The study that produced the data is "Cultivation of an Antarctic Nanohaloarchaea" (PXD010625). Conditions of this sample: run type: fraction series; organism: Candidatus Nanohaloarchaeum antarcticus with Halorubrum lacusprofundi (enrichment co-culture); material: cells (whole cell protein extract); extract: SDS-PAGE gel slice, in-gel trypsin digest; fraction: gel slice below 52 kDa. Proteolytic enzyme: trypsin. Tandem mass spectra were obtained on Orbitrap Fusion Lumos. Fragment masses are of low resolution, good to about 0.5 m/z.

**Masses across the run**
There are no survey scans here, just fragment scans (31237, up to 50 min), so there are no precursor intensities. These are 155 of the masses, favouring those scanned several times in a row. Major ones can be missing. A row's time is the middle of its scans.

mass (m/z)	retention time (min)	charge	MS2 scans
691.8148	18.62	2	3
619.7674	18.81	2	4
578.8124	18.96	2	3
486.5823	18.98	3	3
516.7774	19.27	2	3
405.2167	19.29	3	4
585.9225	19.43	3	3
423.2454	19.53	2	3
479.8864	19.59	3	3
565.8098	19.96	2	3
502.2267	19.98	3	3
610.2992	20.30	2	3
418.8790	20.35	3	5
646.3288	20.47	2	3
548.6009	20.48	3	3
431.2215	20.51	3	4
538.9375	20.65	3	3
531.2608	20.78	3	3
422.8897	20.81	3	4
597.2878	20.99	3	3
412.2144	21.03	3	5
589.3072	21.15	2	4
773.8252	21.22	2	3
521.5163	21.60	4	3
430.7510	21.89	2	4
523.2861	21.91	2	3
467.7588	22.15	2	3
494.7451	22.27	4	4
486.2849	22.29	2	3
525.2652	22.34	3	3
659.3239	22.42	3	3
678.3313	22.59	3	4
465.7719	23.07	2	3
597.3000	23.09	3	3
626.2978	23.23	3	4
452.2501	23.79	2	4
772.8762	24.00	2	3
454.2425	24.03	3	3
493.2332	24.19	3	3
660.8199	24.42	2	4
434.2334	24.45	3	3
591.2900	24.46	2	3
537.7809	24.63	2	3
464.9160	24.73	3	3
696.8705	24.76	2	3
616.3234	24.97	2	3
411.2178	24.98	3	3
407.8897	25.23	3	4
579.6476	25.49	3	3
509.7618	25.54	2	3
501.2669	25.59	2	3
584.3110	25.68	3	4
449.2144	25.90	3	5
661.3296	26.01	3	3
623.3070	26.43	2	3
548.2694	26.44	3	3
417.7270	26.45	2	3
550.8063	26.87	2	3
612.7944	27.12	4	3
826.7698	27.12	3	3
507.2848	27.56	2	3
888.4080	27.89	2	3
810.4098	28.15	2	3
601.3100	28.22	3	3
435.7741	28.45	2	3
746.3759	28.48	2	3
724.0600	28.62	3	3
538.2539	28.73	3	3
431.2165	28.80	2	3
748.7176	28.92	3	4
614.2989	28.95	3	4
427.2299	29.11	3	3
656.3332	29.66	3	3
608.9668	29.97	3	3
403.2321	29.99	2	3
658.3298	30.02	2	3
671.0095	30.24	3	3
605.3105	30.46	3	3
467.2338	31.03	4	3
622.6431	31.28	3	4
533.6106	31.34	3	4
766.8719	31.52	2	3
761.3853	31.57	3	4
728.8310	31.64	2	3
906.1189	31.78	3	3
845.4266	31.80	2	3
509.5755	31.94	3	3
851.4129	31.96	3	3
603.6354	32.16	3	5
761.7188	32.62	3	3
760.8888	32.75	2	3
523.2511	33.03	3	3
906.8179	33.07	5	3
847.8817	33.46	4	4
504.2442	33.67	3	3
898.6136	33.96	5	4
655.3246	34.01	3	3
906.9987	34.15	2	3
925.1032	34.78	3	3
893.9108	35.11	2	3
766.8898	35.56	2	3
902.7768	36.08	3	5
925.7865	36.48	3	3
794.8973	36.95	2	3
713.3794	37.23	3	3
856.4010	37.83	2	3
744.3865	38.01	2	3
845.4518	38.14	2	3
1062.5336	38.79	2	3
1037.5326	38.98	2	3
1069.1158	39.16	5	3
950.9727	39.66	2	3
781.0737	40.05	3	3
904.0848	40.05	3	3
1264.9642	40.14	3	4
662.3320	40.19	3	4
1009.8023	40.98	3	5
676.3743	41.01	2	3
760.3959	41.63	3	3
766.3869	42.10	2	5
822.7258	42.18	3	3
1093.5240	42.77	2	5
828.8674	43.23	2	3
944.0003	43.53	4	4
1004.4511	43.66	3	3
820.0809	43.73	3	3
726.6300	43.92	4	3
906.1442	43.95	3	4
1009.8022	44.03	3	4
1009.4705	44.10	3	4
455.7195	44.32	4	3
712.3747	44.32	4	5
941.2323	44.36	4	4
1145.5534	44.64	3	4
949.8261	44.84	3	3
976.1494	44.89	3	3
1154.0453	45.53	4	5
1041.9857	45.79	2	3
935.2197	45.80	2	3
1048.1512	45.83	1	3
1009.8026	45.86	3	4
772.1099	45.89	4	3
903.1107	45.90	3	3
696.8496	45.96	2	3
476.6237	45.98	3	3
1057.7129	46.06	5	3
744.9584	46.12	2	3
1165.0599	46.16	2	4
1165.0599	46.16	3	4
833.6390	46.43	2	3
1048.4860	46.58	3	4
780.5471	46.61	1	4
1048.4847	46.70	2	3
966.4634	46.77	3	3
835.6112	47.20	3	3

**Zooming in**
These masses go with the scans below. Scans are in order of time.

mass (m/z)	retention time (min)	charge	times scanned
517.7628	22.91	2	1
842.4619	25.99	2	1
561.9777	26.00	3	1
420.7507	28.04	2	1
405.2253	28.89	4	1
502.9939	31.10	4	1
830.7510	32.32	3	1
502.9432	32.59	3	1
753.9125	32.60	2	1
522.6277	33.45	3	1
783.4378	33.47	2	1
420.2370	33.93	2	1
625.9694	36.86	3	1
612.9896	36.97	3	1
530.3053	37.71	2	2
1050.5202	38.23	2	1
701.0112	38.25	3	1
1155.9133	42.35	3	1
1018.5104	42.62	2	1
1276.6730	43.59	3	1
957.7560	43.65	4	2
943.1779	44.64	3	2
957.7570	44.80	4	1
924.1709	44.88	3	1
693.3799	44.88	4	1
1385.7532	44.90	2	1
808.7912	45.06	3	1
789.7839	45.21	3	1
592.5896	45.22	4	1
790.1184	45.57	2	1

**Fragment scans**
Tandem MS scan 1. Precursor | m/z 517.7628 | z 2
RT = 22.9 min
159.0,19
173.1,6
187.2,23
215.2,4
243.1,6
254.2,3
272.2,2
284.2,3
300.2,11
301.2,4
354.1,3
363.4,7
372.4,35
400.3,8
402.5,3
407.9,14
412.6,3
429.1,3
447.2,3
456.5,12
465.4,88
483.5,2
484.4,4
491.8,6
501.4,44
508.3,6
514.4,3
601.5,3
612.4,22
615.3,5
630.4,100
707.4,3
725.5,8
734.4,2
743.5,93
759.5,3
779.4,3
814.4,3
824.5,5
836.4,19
Interpreted peaks: nothing assigned
Best match: no peptide assigned

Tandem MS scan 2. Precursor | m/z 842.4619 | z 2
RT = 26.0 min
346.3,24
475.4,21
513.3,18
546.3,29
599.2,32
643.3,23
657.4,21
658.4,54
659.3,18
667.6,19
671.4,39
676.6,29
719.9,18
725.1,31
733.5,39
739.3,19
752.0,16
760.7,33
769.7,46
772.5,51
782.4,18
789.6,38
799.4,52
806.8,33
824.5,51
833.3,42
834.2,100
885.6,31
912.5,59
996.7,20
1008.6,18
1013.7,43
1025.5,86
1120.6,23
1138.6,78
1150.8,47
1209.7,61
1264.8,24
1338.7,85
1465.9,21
Interpreted peaks:
346.3,y3+
475.4,y4+
513.3,b9++
546.3,y5+
643.3,a6+
667.6,y12-H2O++
671.4,b6+
676.6,y12++
733.5,y13++
769.7,b14++
772.5,y7+
782.4,b7-NH3+
799.4,b7+
833.3,parent-H2O++
885.6,y8+
912.5,b8+
996.7,y9-NH3+
1008.6,b9-NH3+
1013.7,y9+
1025.5,b9+
1120.6,b10-H2O+
1138.6,b10+
1150.8,y10+
1209.7,b11+
1264.8,y11+
1338.7,b12+
1465.9,y13+
Best match: AFNSNHQILLAEKAK
Estimated confidence: 0.99

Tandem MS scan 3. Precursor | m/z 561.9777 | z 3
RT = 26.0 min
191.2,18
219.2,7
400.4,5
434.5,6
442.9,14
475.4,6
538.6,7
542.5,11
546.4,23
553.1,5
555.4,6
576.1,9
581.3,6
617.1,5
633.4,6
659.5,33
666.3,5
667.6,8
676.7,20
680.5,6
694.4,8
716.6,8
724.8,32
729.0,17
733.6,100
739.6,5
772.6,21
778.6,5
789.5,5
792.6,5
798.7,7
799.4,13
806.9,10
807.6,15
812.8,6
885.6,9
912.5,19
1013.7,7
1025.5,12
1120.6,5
The same neutral mass as scan 2, at another charge and at about the same time. Shared peaks include that scan's b9+, y4+, y5+, y7+, y8+, y9+, y12++ and y13++.
Interpreted peaks:
191.2,a2+
219.2,b2+
400.4,b7++
434.5,y8-H2O++
475.4,y4+
546.4,y5+
576.1,y10++
659.5,y6+
667.6,y12-H2O++
676.7,y12++
733.6,y13++
772.6,y7+
799.4,b7+
806.9,y14++
885.6,y8+
912.5,b8+
1013.7,y9+
1025.5,b9+
1120.6,b10-H2O+
Best match: AFNSNHQILLAEKAK
Estimated confidence: 0.99

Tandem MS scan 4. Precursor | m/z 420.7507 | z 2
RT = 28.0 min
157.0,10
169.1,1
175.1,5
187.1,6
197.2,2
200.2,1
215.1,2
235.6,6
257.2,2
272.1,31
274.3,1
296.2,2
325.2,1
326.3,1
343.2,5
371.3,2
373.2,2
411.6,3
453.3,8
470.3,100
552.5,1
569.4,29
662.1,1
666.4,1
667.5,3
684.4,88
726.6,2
Interpreted peaks:
157.0,b2+
175.1,y1+
235.6,y4++
272.1,b3+
373.2,y3+
453.3,y4-NH3+
470.3,y4+
569.4,y5+
667.5,y6-NH3+
684.4,y6+
Best match: GVDVPVVR
Estimated confidence: 0.99

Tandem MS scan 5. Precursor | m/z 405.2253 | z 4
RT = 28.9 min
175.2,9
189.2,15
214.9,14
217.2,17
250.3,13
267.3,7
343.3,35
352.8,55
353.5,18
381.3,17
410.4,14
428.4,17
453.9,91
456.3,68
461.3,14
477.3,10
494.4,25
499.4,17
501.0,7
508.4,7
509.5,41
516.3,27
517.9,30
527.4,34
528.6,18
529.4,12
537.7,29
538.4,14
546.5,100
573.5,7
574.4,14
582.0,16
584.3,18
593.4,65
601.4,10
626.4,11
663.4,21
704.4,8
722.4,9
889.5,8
Interpreted peaks:
175.2,y1+
343.3,b3+
352.8,y5++
410.4,y6++
428.4,a4+
453.9,y7++
456.3,b4+
461.3,y3-NH3+
499.4,a5+
517.9,y8++
527.4,b5+
546.5,y9++
574.4,y4-NH3+
582.0,y10++
584.3,b6+
704.4,y5+
722.4,b13++
889.5,y7-NH3+
Best match: ARDLAGQSDLLFRR
Estimated confidence: 0.99

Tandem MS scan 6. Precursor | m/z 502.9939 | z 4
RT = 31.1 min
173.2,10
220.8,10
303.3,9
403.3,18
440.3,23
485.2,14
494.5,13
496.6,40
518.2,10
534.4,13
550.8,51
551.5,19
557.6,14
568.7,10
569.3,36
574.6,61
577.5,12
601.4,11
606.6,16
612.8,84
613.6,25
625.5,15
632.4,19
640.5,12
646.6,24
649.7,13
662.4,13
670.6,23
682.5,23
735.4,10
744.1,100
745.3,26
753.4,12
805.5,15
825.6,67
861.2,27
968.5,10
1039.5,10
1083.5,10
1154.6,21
Interpreted peaks:
173.2,b2+
220.8,y4++
303.3,y3+
440.3,y4+
496.6,y13+++
550.8,y14+++
569.3,y5+
574.6,y15+++
612.8,y16+++
646.6,y17+++
670.6,y12++
682.5,y6+
744.1,y13++
753.4,y7+
825.6,y14++
861.2,y15++
Best match: ATDAYFERTEAALEHAGR at M+1
Estimated confidence: 0.99

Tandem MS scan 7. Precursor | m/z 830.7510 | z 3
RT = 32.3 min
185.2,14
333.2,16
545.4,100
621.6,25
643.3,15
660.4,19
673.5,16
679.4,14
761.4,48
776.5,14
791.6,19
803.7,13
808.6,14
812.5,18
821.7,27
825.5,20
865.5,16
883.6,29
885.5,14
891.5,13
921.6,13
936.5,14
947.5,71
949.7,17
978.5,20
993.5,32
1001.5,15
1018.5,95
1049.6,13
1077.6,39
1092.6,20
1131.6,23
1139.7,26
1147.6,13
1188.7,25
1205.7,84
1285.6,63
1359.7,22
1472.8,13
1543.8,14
Interpreted peaks:
185.2,a2+
333.2,y3+
545.4,y5+
643.3,y12++ or y6-NH3+
660.4,y6+
679.4,b6-H2O+
761.4,y7+
776.5,y15-H2O++
865.5,b16++
921.6,b8+
947.5,y8+
978.5,b9+
1001.5,y9-NH3+
1018.5,y9+
1049.6,a10+
1077.6,b10+
1131.6,y10+
1139.7,y21++
1188.7,y11+
1205.7,b11+
1285.6,y12+
1359.7,b13+
1472.8,b14+
1543.8,b15+
Best match: IVNELQSHGVQPGIAWTDPDASR
Estimated confidence: 0.99

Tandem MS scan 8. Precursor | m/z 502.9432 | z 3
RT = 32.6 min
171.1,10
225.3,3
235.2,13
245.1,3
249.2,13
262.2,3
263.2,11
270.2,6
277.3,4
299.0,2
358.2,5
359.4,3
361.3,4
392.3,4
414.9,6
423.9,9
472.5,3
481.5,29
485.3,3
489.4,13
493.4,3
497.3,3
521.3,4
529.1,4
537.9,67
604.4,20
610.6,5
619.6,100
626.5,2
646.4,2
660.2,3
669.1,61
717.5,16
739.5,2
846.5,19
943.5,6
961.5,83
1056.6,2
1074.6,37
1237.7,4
Interpreted peaks:
171.1,b2+
262.2,y2+
270.2,b3+
361.3,y3+
414.9,y7-H2O++
423.9,y7++
481.5,y8++
489.4,y4+
537.9,y9++
604.4,y5+
619.6,y10++
669.1,y11++
717.5,y6+
846.5,y7+
943.5,y8-H2O+
961.5,y8+
1056.6,y9-H2O+
1074.6,y9+
1237.7,y10+
Best match: GIVYIDEIDKVSR
Estimated confidence: 0.99

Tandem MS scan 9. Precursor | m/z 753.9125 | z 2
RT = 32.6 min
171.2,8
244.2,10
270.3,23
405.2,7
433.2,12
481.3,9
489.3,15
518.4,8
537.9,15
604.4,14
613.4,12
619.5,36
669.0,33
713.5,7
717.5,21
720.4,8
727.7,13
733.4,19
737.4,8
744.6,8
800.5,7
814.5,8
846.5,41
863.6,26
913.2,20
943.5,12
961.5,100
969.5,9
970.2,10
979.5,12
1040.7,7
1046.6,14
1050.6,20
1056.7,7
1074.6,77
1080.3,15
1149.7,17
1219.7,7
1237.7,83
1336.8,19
Same neutral mass as scan 8, at another charge and at about the same time. Recurring here: scan 8's y7+, y8+, y8++, y9+, y9++, y10+, y10++ and y11++.
Interpreted peaks:
171.2,b2+
244.2,y2-H2O+
270.3,b3+
405.2,a4+
433.2,b4+
481.3,y8++
489.3,y4+
518.4,a5+
537.9,y9++
604.4,y5+
619.5,y10++
669.0,y11++
717.5,y6+
846.5,y7+
943.5,y8-H2O+
961.5,y8+
1056.7,y9-H2O+
1074.6,y9+
1219.7,y10-H2O+
1237.7,y10+
1336.8,y11+
Best match: GIVYIDEIDKVSR
Estimated confidence: 0.99

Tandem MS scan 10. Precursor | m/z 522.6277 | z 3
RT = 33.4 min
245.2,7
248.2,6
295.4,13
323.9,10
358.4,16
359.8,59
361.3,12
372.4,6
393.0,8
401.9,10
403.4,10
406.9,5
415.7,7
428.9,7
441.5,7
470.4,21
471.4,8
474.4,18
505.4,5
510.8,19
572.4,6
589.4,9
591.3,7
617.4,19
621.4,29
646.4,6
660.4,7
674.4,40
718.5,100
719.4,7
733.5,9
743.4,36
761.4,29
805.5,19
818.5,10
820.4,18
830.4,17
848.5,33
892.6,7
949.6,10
Interpreted peaks:
248.2,y2+
359.8,y6++
361.3,y3+
372.4,b7-H2O++
403.4,y7++
415.7,b8-H2O++
470.4,b4+
471.4,b4+ iso1
474.4,y4+
589.4,a5+
617.4,b5+
621.4,y5+
646.4,a6+
674.4,b6+
718.5,y6+
719.4,y6+ iso1
743.4,b7-H2O+
761.4,b7+
805.5,y7+
830.4,b8-H2O+
848.5,b8+
892.6,y8+
949.6,y9+
Best match: LREAFGSSPFILTK
Estimated confidence: 0.99

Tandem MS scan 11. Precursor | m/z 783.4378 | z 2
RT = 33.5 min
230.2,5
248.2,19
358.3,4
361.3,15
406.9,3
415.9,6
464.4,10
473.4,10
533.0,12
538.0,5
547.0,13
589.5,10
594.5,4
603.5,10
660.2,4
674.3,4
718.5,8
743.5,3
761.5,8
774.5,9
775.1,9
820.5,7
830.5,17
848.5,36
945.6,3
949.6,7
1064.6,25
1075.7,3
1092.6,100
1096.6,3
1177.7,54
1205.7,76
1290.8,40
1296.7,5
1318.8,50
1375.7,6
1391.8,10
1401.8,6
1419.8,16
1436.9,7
Same neutral mass as scan 10, in a different charge state and at about the same time. Recurring here: that scan's b6+, b7+, b8+, y2+, y3+, y6+ and y9+.
Interpreted peaks:
230.2,y2-H2O+
248.2,y2+
361.3,y3+
464.4,b9-H2O++
473.4,b9++
547.0,b10++
589.5,a5+
603.5,b11++ or y5-H2O+
674.3,b6+
718.5,y6+
743.5,b7-H2O+
761.5,b7+
774.5,parent-H2O++
820.5,a8+
830.5,b8-H2O+
848.5,b8+
945.6,b9+
949.6,y9+
1064.6,a10+
1075.7,b10-NH3+
1092.6,b10+
1096.6,y10+
1177.7,a11+
1205.7,b11+
1290.8,a12+
1296.7,y12+
1318.8,b12+
1391.8,a13+
1401.8,b13-H2O+
1419.8,b13+
Best match: LREAFGSSPFILTK
Estimated confidence: 0.99

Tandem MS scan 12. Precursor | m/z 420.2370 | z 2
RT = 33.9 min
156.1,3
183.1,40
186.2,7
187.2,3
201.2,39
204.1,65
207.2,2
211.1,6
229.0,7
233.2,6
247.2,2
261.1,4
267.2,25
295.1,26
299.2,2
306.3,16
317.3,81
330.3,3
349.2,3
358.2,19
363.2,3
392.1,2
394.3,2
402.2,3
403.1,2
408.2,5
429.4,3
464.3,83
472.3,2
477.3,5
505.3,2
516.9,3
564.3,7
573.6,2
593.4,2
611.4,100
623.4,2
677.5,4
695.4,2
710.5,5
Interpreted peaks:
186.2,y2-H2O+
201.2,a2+
204.1,y2+
211.1,b2-H2O+
229.0,b2+
299.2,y3-H2O+
306.3,y5++
317.3,y3+
358.2,b3-H2O+
464.3,y4+
505.3,b4-H2O+
611.4,y5+
710.5,y6+
Best match: EVFFLGK
Estimated confidence: 0.95

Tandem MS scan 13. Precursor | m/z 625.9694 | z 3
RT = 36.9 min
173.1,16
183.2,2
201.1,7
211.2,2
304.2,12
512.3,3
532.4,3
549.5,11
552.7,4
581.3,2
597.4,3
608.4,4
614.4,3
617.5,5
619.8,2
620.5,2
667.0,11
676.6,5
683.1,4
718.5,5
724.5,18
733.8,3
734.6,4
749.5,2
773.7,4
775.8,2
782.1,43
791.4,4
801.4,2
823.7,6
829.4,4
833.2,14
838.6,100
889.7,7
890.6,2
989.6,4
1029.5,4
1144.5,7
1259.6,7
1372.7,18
Interpreted peaks:
173.1,a2+
183.2,b2-H2O+
201.1,b2+
304.2,y2+
532.4,y4+
552.7,y9++
608.4,y10-H2O++
617.5,y10++
667.0,y11++
724.5,y12++
782.1,y13++
829.4,y14-H2O++
838.6,y14++
Best match: SILDDVESVRDDLDER
Estimated confidence: 0.99

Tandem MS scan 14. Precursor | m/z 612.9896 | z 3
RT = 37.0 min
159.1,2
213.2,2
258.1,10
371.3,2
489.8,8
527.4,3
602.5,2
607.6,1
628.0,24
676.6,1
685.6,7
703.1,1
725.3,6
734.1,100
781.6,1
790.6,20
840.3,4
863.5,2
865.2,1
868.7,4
Interpreted peaks:
159.1,b2+
258.1,b3+
371.3,b4+
489.8,y13+++
527.4,y14+++
628.0,y11++
685.6,y12++
734.1,y13++
790.6,y14++
840.3,y15++
868.7,y16++
Best match: TGVLPDGFAVYDRLTGR
Estimated confidence: 0.99

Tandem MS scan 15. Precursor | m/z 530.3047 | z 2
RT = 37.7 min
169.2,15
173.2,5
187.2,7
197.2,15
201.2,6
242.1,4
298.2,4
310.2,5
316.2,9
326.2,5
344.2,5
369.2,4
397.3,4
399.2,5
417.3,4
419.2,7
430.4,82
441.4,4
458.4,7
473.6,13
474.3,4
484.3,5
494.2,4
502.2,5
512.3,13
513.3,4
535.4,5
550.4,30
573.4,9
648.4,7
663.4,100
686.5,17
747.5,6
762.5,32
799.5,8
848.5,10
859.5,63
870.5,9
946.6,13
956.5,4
Interpreted peaks:
173.2,a2+
201.2,b2+
298.2,b3+
369.2,a4+
397.3,b4+
419.2,y3+
430.4,y7++
550.4,y4+
663.4,y5+
762.5,y6+
859.5,y7+
946.6,y8+
Best match: LSPVIMMLR
Estimated confidence: 0.90

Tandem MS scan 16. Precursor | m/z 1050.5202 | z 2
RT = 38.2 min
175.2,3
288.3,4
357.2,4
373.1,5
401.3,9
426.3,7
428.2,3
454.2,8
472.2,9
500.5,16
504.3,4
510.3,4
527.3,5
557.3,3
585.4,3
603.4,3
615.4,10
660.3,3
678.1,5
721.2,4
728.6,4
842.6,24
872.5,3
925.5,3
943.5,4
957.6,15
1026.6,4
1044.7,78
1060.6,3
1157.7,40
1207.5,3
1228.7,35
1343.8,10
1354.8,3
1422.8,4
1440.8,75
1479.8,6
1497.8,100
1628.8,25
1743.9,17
Interpreted peaks:
175.2,y1+
288.3,y2+
357.2,b4+
401.3,y3+
454.2,b5-H2O+
472.2,b5+
500.5,y4+
585.4,b6-H2O+
603.4,b6+
615.4,y5+
660.3,b7+
721.2,y13++
728.6,y6+
842.6,y7+
925.5,b10-H2O+
943.5,b10+
957.6,y8+
1026.6,y9-H2O+
1044.7,y9+
1157.7,y10+
1228.7,y11+
1343.8,y12+
1422.8,y13-H2O+
1440.8,y13+
1479.8,y14-H2O+
1497.8,y14+
1628.8,y15+
1743.9,y16+
Best match: VGAEDMGPDAISDNIDVIIR
Estimated confidence: 0.99

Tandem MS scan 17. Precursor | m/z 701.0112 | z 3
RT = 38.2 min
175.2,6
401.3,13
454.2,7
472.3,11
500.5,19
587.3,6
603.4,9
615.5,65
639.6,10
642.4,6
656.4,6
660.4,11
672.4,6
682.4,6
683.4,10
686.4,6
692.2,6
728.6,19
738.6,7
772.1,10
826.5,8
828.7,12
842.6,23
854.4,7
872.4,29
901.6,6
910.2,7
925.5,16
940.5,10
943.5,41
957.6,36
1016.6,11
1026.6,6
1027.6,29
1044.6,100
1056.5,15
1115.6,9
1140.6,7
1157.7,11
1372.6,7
Interpreted peaks:
175.2,y1+
401.3,y3+
454.2,b5-H2O+
472.3,b5+ or b10++
500.5,y4+
603.4,b6+
615.5,y5+
642.4,b7-H2O+
660.4,b7+
672.4,y12++
728.6,y6+
842.6,y7+
854.4,b9-H2O+
872.4,b9+
925.5,b10-H2O+
940.5,y8-NH3+
943.5,b10+
957.6,y8+
1026.6,y9-H2O+
1027.6,y9-NH3+
1044.6,y9+
1056.5,b11+
1140.6,y10-NH3+
1157.7,y10+
1372.6,b14+
Best match: VGAEDMGPDAISDNIDVIIR at M+1
Estimated confidence: 0.90

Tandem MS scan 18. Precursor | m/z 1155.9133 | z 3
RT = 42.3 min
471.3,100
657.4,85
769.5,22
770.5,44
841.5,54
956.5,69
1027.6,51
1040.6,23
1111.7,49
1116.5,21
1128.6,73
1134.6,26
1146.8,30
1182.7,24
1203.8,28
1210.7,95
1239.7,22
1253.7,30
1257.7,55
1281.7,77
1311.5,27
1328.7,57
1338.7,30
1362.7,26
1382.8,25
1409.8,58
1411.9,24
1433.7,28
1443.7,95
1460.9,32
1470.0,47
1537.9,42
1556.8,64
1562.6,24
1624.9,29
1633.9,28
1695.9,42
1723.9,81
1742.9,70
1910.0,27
Interpreted peaks:
471.3,y5+
657.4,y7+
769.5,b8+ or b17++
770.5,y8+
841.5,y9+
956.5,y10+
1027.6,y11+
1040.6,b10+
1111.7,b11+
1128.6,y12+
1182.7,a12+
1210.7,b12+
1239.7,y13-H2O+
1253.7,a13+
1257.7,y13+
1281.7,b13+
1328.7,y14+
1338.7,b14+
1409.8,b15+
1433.7,b30++
1443.7,y15+
1470.0,y30++
1537.9,b17+
1556.8,y16+
1624.9,b18+
1723.9,b19+
1742.9,y17+
1910.0,b20+
Best match: AVAVADELRDAVAGAGASVWLDAETADALGEPAAGR
Estimated confidence: 0.99

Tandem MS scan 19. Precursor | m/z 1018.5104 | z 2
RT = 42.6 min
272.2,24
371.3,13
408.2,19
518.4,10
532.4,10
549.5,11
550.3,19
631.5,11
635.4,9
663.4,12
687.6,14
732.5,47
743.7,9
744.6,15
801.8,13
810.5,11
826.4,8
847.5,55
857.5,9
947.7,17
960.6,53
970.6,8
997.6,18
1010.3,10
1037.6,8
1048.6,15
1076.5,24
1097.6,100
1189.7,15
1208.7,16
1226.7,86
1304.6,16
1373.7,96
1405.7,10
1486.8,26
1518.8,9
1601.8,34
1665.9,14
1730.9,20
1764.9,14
Interpreted peaks:
272.2,y2+
371.3,y3+
518.4,y4+
532.4,b5-H2O+
549.5,y9++
550.3,b5+
631.5,y5+
635.4,a6+
663.4,b6+
687.6,y11++
732.5,y6+
801.8,y13++
810.5,b7+
847.5,y7+
947.7,y15++
960.6,y8+
1010.3,parent-NH3++
1076.5,b9+
1097.6,y9+
1189.7,b10+
1208.7,y10-H2O+
1226.7,y10+
1304.6,b11+
1373.7,y11+
1405.7,b12+
1486.8,y12+
1518.8,b13+
1601.8,y13+
1665.9,b14+
1730.9,y14+
1764.9,b15+
Best match: AAYEDLFEHIDTLFVPR
Estimated confidence: 0.99

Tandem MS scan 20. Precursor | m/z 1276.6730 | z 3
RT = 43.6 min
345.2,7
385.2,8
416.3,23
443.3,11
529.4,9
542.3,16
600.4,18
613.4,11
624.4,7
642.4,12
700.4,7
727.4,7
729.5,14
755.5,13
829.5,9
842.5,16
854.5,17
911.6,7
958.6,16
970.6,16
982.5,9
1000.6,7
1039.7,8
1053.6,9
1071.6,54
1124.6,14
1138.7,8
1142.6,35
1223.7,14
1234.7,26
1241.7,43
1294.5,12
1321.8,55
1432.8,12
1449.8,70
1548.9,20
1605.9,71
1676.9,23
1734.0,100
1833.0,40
Interpreted peaks:
345.2,y3+
416.3,y4+
443.3,b6+
529.4,y5+
542.3,b7+
600.4,y6+
613.4,b8+
727.4,b16++
729.5,y7+
829.5,b10+
842.5,y8+
958.6,b11+
970.6,y9+
1053.6,b12-H2O+
1071.6,y10+
1124.6,b13-H2O+
1142.6,b13+
1223.7,b14-H2O+
1234.7,y11+
1241.7,b14+
1294.5,y26++
1321.8,y12+
1432.8,y13-NH3+
1449.8,y13+
1548.9,y14+
1605.9,y15+
1676.9,y16+
1734.0,y17+
1833.0,y18+
Best match: TGAAAAVATDELAVPDATSLGIVGAGVQSYTQLEAIAAVR
Estimated confidence: 0.99

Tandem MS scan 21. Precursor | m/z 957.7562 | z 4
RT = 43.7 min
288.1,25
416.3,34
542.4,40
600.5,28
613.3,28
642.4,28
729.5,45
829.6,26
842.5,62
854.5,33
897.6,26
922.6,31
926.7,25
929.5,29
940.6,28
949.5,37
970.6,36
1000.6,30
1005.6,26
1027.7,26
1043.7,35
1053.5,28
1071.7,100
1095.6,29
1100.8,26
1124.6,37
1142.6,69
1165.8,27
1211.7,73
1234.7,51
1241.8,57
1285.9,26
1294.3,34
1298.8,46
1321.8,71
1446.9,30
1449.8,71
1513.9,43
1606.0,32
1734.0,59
The same neutral mass as scan 20, in a different charge state and at about the same time. The peaks in common include that scan's y9+, y10+, y11+, y12+, y13+, y15+, y17+ and y26++.
Interpreted peaks:
416.3,y4+
542.4,b7+
600.5,y6+
613.3,b8+
729.5,y7+
829.6,b10+
842.5,y8+
940.6,b11-H2O+
970.6,y9+
1053.5,b12-H2O+ or y10-H2O+
1071.7,y10+
1142.6,b13+
1234.7,y11+
1241.8,b14+
1294.3,y26++
1321.8,y12+
1449.8,y13+
1606.0,y15+
1734.0,y17+
Best match: TGAAAAVATDELAVPDATSLGIVGAGVQSYTQLEAIAAVR
Estimated confidence: 0.90

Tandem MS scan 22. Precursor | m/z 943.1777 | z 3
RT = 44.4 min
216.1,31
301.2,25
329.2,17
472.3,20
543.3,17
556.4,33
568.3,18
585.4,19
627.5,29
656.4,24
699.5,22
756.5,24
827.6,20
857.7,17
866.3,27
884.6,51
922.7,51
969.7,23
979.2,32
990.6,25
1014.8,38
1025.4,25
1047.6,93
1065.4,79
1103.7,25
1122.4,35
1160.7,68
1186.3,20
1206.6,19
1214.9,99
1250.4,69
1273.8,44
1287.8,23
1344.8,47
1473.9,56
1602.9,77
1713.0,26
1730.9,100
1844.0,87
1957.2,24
Interpreted peaks:
216.1,b3+
301.2,a4+
329.2,b4+
556.4,y4+
568.3,b7-H2O+
627.5,y5+
699.5,b8+
756.5,y6+
866.3,y14++
884.6,y7+
922.7,y15++
979.2,y16++
1014.8,y17++
1047.6,y8+
1065.4,y18++
1160.7,y9+
1186.3,y20++
1214.9,y21++
1250.4,y22++
1273.8,y10+
1344.8,y11+
1473.9,y12+
1602.9,y13+
1713.0,y14-H2O+
1730.9,y14+
1844.0,y15+
1957.2,y16+
Best match: TGGLAGEITAIIQEEALLYQEAPVK[Carbamidomethyl]R
Estimated confidence: 0.70

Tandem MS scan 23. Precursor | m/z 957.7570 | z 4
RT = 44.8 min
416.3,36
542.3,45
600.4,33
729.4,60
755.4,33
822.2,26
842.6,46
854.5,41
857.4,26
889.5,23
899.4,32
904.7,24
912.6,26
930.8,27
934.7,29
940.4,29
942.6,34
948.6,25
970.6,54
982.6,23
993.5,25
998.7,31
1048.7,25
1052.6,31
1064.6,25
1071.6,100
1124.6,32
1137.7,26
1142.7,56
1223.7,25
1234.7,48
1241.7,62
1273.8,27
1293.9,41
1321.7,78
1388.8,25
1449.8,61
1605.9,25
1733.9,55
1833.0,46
The same neutral mass as scan 20, in a different charge state. The peaks in common include scan 20's y9+, y10+, y11+, y12+, y13+, y15+, y17+ and y18+.
Interpreted peaks:
416.3,y4+
542.3,b7+
600.4,y6+
729.4,y7+
842.6,y8+
904.7,b20-H2O++
940.4,b11-H2O+
970.6,y9+
993.5,y20-NH3++ or y20-H2O++
998.7,b22++
1071.6,y10+
1124.6,b13-H2O+
1142.7,b13+
1223.7,b14-H2O+
1234.7,y11+
1241.7,b14+
1321.7,y12+
1449.8,y13+
1605.9,y15+
1733.9,y17+
1833.0,y18+
Best match: TGAAAAVATDELAVPDATSLGIVGAGVQSYTQLEAIAAVR
Estimated confidence: 0.90

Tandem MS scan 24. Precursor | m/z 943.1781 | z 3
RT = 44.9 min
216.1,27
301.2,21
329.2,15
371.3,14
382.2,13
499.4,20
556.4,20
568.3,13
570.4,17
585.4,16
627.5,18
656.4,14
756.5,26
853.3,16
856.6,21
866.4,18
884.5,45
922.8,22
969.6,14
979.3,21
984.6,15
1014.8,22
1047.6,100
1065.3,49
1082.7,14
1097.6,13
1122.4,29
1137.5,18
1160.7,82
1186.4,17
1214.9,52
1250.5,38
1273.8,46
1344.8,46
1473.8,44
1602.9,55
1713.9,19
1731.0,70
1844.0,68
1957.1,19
Interpreted peaks:
216.1,b3+
301.2,a4+
329.2,b4+
382.2,b5-H2O+
499.4,y4+
568.3,b7-H2O+
570.4,y5+
756.5,y6+
866.4,y14++ or y7-H2O+
884.5,y7+
922.8,y15++
979.3,y16++
984.6,b11+
1014.8,y17++
1047.6,y8+
1065.3,y18++
1097.6,b12+
1160.7,y9+
1186.4,y20++
1214.9,y21++
1250.5,y22++
1273.8,y10+
1344.8,y11+
1473.8,y12+
1602.9,y13+
1713.9,y14-NH3+
1731.0,y14+
1844.0,y15+
1957.1,y16+
Best match: TGGLAGEITAIIQEEALLYQE[Carbamidomethyl]APVKR
Estimated confidence: 0.55
Next best: TGGLAGEITAIIQEEALLYQEAPVK[Carbamidomethyl]R - 0.20
Too few site-determining ions to place the modification firmly.

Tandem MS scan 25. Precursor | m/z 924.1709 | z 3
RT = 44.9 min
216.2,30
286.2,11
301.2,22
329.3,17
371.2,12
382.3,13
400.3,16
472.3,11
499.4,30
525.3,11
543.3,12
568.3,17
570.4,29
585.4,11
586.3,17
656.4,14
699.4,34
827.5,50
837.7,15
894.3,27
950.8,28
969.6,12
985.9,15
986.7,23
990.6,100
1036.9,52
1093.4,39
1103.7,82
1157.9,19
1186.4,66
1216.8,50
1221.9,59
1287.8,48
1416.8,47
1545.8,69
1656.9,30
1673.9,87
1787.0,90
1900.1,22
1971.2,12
Interpreted peaks:
216.2,b3+
301.2,a4+
329.3,b4+
382.3,b5-H2O+
400.3,b5+
499.4,y4+
568.3,b7-H2O+
570.4,y5+
586.3,b7+
699.4,y6+ or b8+
827.5,y7+
837.7,y14++
894.3,y15++
950.8,y16++
985.9,y17++
990.6,y8+
1036.9,y18++ or b20++
1093.4,y19++
1103.7,y9+
1157.9,y20++
1186.4,y21++
1216.8,y10+
1221.9,y22++
1287.8,y11+
1416.8,y12+
1545.8,y13+
1656.9,y14-NH3+
1673.9,y14+
1787.0,y15+
1900.1,y16+
1971.2,y17+
Best match: TGGLAGEITAIIQEEALLYQEAPVKR
Estimated confidence: 0.99

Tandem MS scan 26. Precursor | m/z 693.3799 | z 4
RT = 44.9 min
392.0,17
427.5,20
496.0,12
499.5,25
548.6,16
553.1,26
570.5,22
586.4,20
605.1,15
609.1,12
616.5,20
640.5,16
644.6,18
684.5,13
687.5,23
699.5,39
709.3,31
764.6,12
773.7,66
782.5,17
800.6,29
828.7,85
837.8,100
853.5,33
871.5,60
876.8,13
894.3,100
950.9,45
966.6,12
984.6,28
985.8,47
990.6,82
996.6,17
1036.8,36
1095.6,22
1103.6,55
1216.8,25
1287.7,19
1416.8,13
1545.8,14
Same neutral mass as scan 25, in a different charge state and at about the same time. The peaks in common include that scan's y9+, y10+, y11+, y12+, y13+, y14++, y15++ and y16++.
Interpreted peaks:
496.0,y8++
499.5,y4+
570.5,y5+
586.4,b7+
609.1,y10++
644.6,y11++
699.5,y6+
709.3,y12++
764.6,y13-H2O++
773.7,y13++
782.5,b9-H2O+
800.6,b9+
828.7,y14-H2O++
837.8,y14++
853.5,b10-H2O+
871.5,b10+
894.3,y15++
950.9,y16++
966.6,b11-H2O+
984.6,b11+
990.6,y8+
1036.8,y18++ or b20++
1103.6,y9+
1216.8,y10+
1287.7,y11+
1416.8,y12+
1545.8,y13+
Best match: TGGLAGEITAIIQEEALLYQEAPVKR
Estimated confidence: 0.99

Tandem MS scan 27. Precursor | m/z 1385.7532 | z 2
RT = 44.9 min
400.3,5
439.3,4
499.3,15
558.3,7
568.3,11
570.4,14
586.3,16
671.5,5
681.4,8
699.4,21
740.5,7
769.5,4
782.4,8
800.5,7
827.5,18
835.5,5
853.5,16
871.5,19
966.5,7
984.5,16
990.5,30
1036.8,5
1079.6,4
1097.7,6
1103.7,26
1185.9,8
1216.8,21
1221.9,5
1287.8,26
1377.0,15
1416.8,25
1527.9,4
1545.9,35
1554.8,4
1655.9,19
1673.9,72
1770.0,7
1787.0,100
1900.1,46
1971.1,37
The same neutral mass as scan 25, in a different charge state and at about the same time. Shared peaks include scan 25's y11+, y12+, y13+, y14+, y15+, y16+, y17+ and y22++.
Interpreted peaks:
400.3,b5+
439.3,b6-H2O+
499.3,y4+
558.3,a7+
568.3,b7-H2O+
570.4,y5+
586.3,b7+
671.5,a8+
681.4,b8-H2O+
699.4,b8+ or y6+
782.4,b9-H2O+
800.5,b9+
827.5,y7+
853.5,b10-H2O+
871.5,b10+
966.5,b11-H2O+
984.5,b11+
990.5,y8+
1036.8,y18++
1079.6,b12-H2O+
1097.7,b12+
1103.7,y9+
1216.8,y10+
1221.9,y22++
1287.8,y11+
1377.0,parent-H2O++
1416.8,y12+
1527.9,y13-H2O+
1545.9,y13+
1554.8,b16+
1655.9,y14-H2O+
1673.9,y14+
1770.0,y15-NH3+
1787.0,y15+
1900.1,y16+
1971.1,y17+
Best match: TGGLAGEITAIIQEEALLYQEAPVKR
Estimated confidence: 0.99

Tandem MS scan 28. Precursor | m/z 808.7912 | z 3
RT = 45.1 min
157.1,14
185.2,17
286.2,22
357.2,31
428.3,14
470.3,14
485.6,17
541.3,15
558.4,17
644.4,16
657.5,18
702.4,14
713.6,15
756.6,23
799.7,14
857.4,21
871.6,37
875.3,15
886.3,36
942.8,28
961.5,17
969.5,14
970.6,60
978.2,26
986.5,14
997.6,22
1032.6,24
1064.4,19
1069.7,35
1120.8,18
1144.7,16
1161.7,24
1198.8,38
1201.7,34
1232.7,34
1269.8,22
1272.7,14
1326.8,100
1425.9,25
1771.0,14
Interpreted peaks:
157.1,a2+
185.2,b2+
470.3,b4+
541.3,b5+
558.4,y5+
657.5,y6+
713.6,y14++
756.6,y7+
871.6,y8+
886.3,y17++
942.8,y18++
970.6,y9+
978.2,y19++
1064.4,y20++
1069.7,y10+
1120.8,y21++
1198.8,y11+
1269.8,y12+
1326.8,y13+
1425.9,y14+
1771.0,y17+
Best match: AILD[Carbamidomethyl]ALTDEVGAEVVDVVAVIKK
Estimated confidence: 0.90

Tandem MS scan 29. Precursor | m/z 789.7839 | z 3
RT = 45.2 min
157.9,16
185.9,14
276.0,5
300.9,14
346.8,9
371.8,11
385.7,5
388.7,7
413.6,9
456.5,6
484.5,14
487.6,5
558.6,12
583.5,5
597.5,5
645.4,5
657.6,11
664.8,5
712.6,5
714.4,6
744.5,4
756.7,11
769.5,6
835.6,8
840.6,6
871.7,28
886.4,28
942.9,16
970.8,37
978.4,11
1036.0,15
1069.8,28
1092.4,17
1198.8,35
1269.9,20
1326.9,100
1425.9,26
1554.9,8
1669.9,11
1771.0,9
Compared with scan 28, the neutral mass is about 57.02 Da lighter. The peaks in common include scan 28's y11+, y12+, y13+, y14+, y17+, y17++, y18++ and y19++. Moved by the same mass, divided by the ion's charge: scan 28's b5+ to 484.5, y20++ to 1036.0, y21++ to 1092.4.
Interpreted peaks:
456.5,a5+
484.5,b5+
487.6,y4+
558.6,y5+
597.5,b6+
657.6,y6+
756.7,y7+
835.6,y16++
871.7,y8+
886.4,y17++
942.9,y18++
970.8,y9+
978.4,y19++
1036.0,y20++
1069.8,y10+
1092.4,y21++
1198.8,y11+
1269.9,y12+
1326.9,y13+
1425.9,y14+
1554.9,y15+
1669.9,y16+
1771.0,y17+
Best match: AILDALTDEVGAEVVDVVAVIKK
Estimated confidence: 0.99

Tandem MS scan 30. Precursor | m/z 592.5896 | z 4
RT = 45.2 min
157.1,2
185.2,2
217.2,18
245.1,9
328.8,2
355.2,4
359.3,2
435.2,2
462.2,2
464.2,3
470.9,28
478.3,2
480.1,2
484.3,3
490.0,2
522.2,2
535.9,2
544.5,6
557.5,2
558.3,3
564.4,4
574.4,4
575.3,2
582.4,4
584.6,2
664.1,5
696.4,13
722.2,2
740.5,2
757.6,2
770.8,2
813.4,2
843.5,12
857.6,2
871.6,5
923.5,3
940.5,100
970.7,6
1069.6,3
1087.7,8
Same neutral mass as scan 29, at another charge and at about the same time. Recurring here: that scan's b5+, y5+, y8+, y9+ and y10+.
Interpreted peaks:
157.1,a2+
185.2,b2+
484.3,b5+
558.3,y5+
664.1,y13++
813.4,b8+
871.6,y8+
940.5,b19++
970.7,y9+
1069.6,y10+
Best match: AILDALTDEVGAEVVDVVAVIKK
Estimated confidence: 0.90

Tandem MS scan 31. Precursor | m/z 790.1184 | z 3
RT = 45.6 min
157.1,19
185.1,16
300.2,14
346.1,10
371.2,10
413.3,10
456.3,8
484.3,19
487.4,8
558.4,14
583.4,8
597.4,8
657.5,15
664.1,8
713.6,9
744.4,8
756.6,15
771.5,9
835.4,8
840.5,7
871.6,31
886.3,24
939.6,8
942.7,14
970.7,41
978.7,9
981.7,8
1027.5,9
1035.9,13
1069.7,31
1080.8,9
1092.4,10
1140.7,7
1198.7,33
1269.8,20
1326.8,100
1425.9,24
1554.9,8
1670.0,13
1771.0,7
Interpreted peaks:
185.1,b2+
371.2,y3-NH3+
413.3,b4+
456.3,a5+
484.3,b5+
487.4,y4+
558.4,y5+
597.4,b6+
657.5,y6+
664.1,y13++
713.6,y14++
756.6,y7+
835.4,y16++
871.6,y8+
886.3,y17++
942.7,y18++
970.7,y9+
981.7,b20-H2O++
1035.9,y20++
1069.7,y10+
1092.4,y21++
1198.7,y11+
1269.8,y12+
1326.8,y13+
1425.9,y14+
1554.9,y15+
1670.0,y16+
1771.0,y17+
Best match: AILDALTDEVGAEVVDVVAVIKK at M+1
Estimated confidence: 0.99

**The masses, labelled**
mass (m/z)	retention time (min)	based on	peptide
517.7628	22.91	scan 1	no label
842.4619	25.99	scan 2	AFNSNHQILLAEKAK
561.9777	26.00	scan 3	AFNSNHQILLAEKAK
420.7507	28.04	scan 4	GVDVPVVR
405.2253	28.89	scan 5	ARDLAGQSDLLFRR
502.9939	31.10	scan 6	ATDAYFERTEAALEHAGR at M+1
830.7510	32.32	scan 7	IVNELQSHGVQPGIAWTDPDASR
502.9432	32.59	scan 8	GIVYIDEIDKVSR
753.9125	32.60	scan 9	GIVYIDEIDKVSR
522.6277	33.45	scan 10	LREAFGSSPFILTK
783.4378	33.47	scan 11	LREAFGSSPFILTK
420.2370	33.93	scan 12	EVFFLGK
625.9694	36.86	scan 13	SILDDVESVRDDLDER
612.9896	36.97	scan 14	TGVLPDGFAVYDRLTGR
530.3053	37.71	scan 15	LSPVIMMLR
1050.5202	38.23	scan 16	VGAEDMGPDAISDNIDVIIR
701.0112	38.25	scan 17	VGAEDMGPDAISDNIDVIIR at M+1
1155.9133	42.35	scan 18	AVAVADELRDAVAGAGASVWLDAETADALGEPAAGR
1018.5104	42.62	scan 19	AAYEDLFEHIDTLFVPR
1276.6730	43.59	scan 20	TGAAAAVATDELAVPDATSLGIVGAGVQSYTQLEAIAAVR
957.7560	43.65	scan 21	TGAAAAVATDELAVPDATSLGIVGAGVQSYTQLEAIAAVR
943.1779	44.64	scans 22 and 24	TGGLAGEITAIIQEEALLYQEAPVK[Carbamidomethyl]R (uncertain)
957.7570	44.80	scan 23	TGAAAAVATDELAVPDATSLGIVGAGVQSYTQLEAIAAVR
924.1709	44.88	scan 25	TGGLAGEITAIIQEEALLYQEAPVKR
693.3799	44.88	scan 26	TGGLAGEITAIIQEEALLYQEAPVKR
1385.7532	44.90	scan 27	TGGLAGEITAIIQEEALLYQEAPVKR
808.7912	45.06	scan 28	AILD[Carbamidomethyl]ALTDEVGAEVVDVVAVIKK
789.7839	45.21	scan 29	AILDALTDEVGAEVVDVVAVIKK
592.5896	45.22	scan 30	AILDALTDEVGAEVVDVVAVIKK
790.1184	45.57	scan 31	AILDALTDEVGAEVVDVVAVIKK at M+1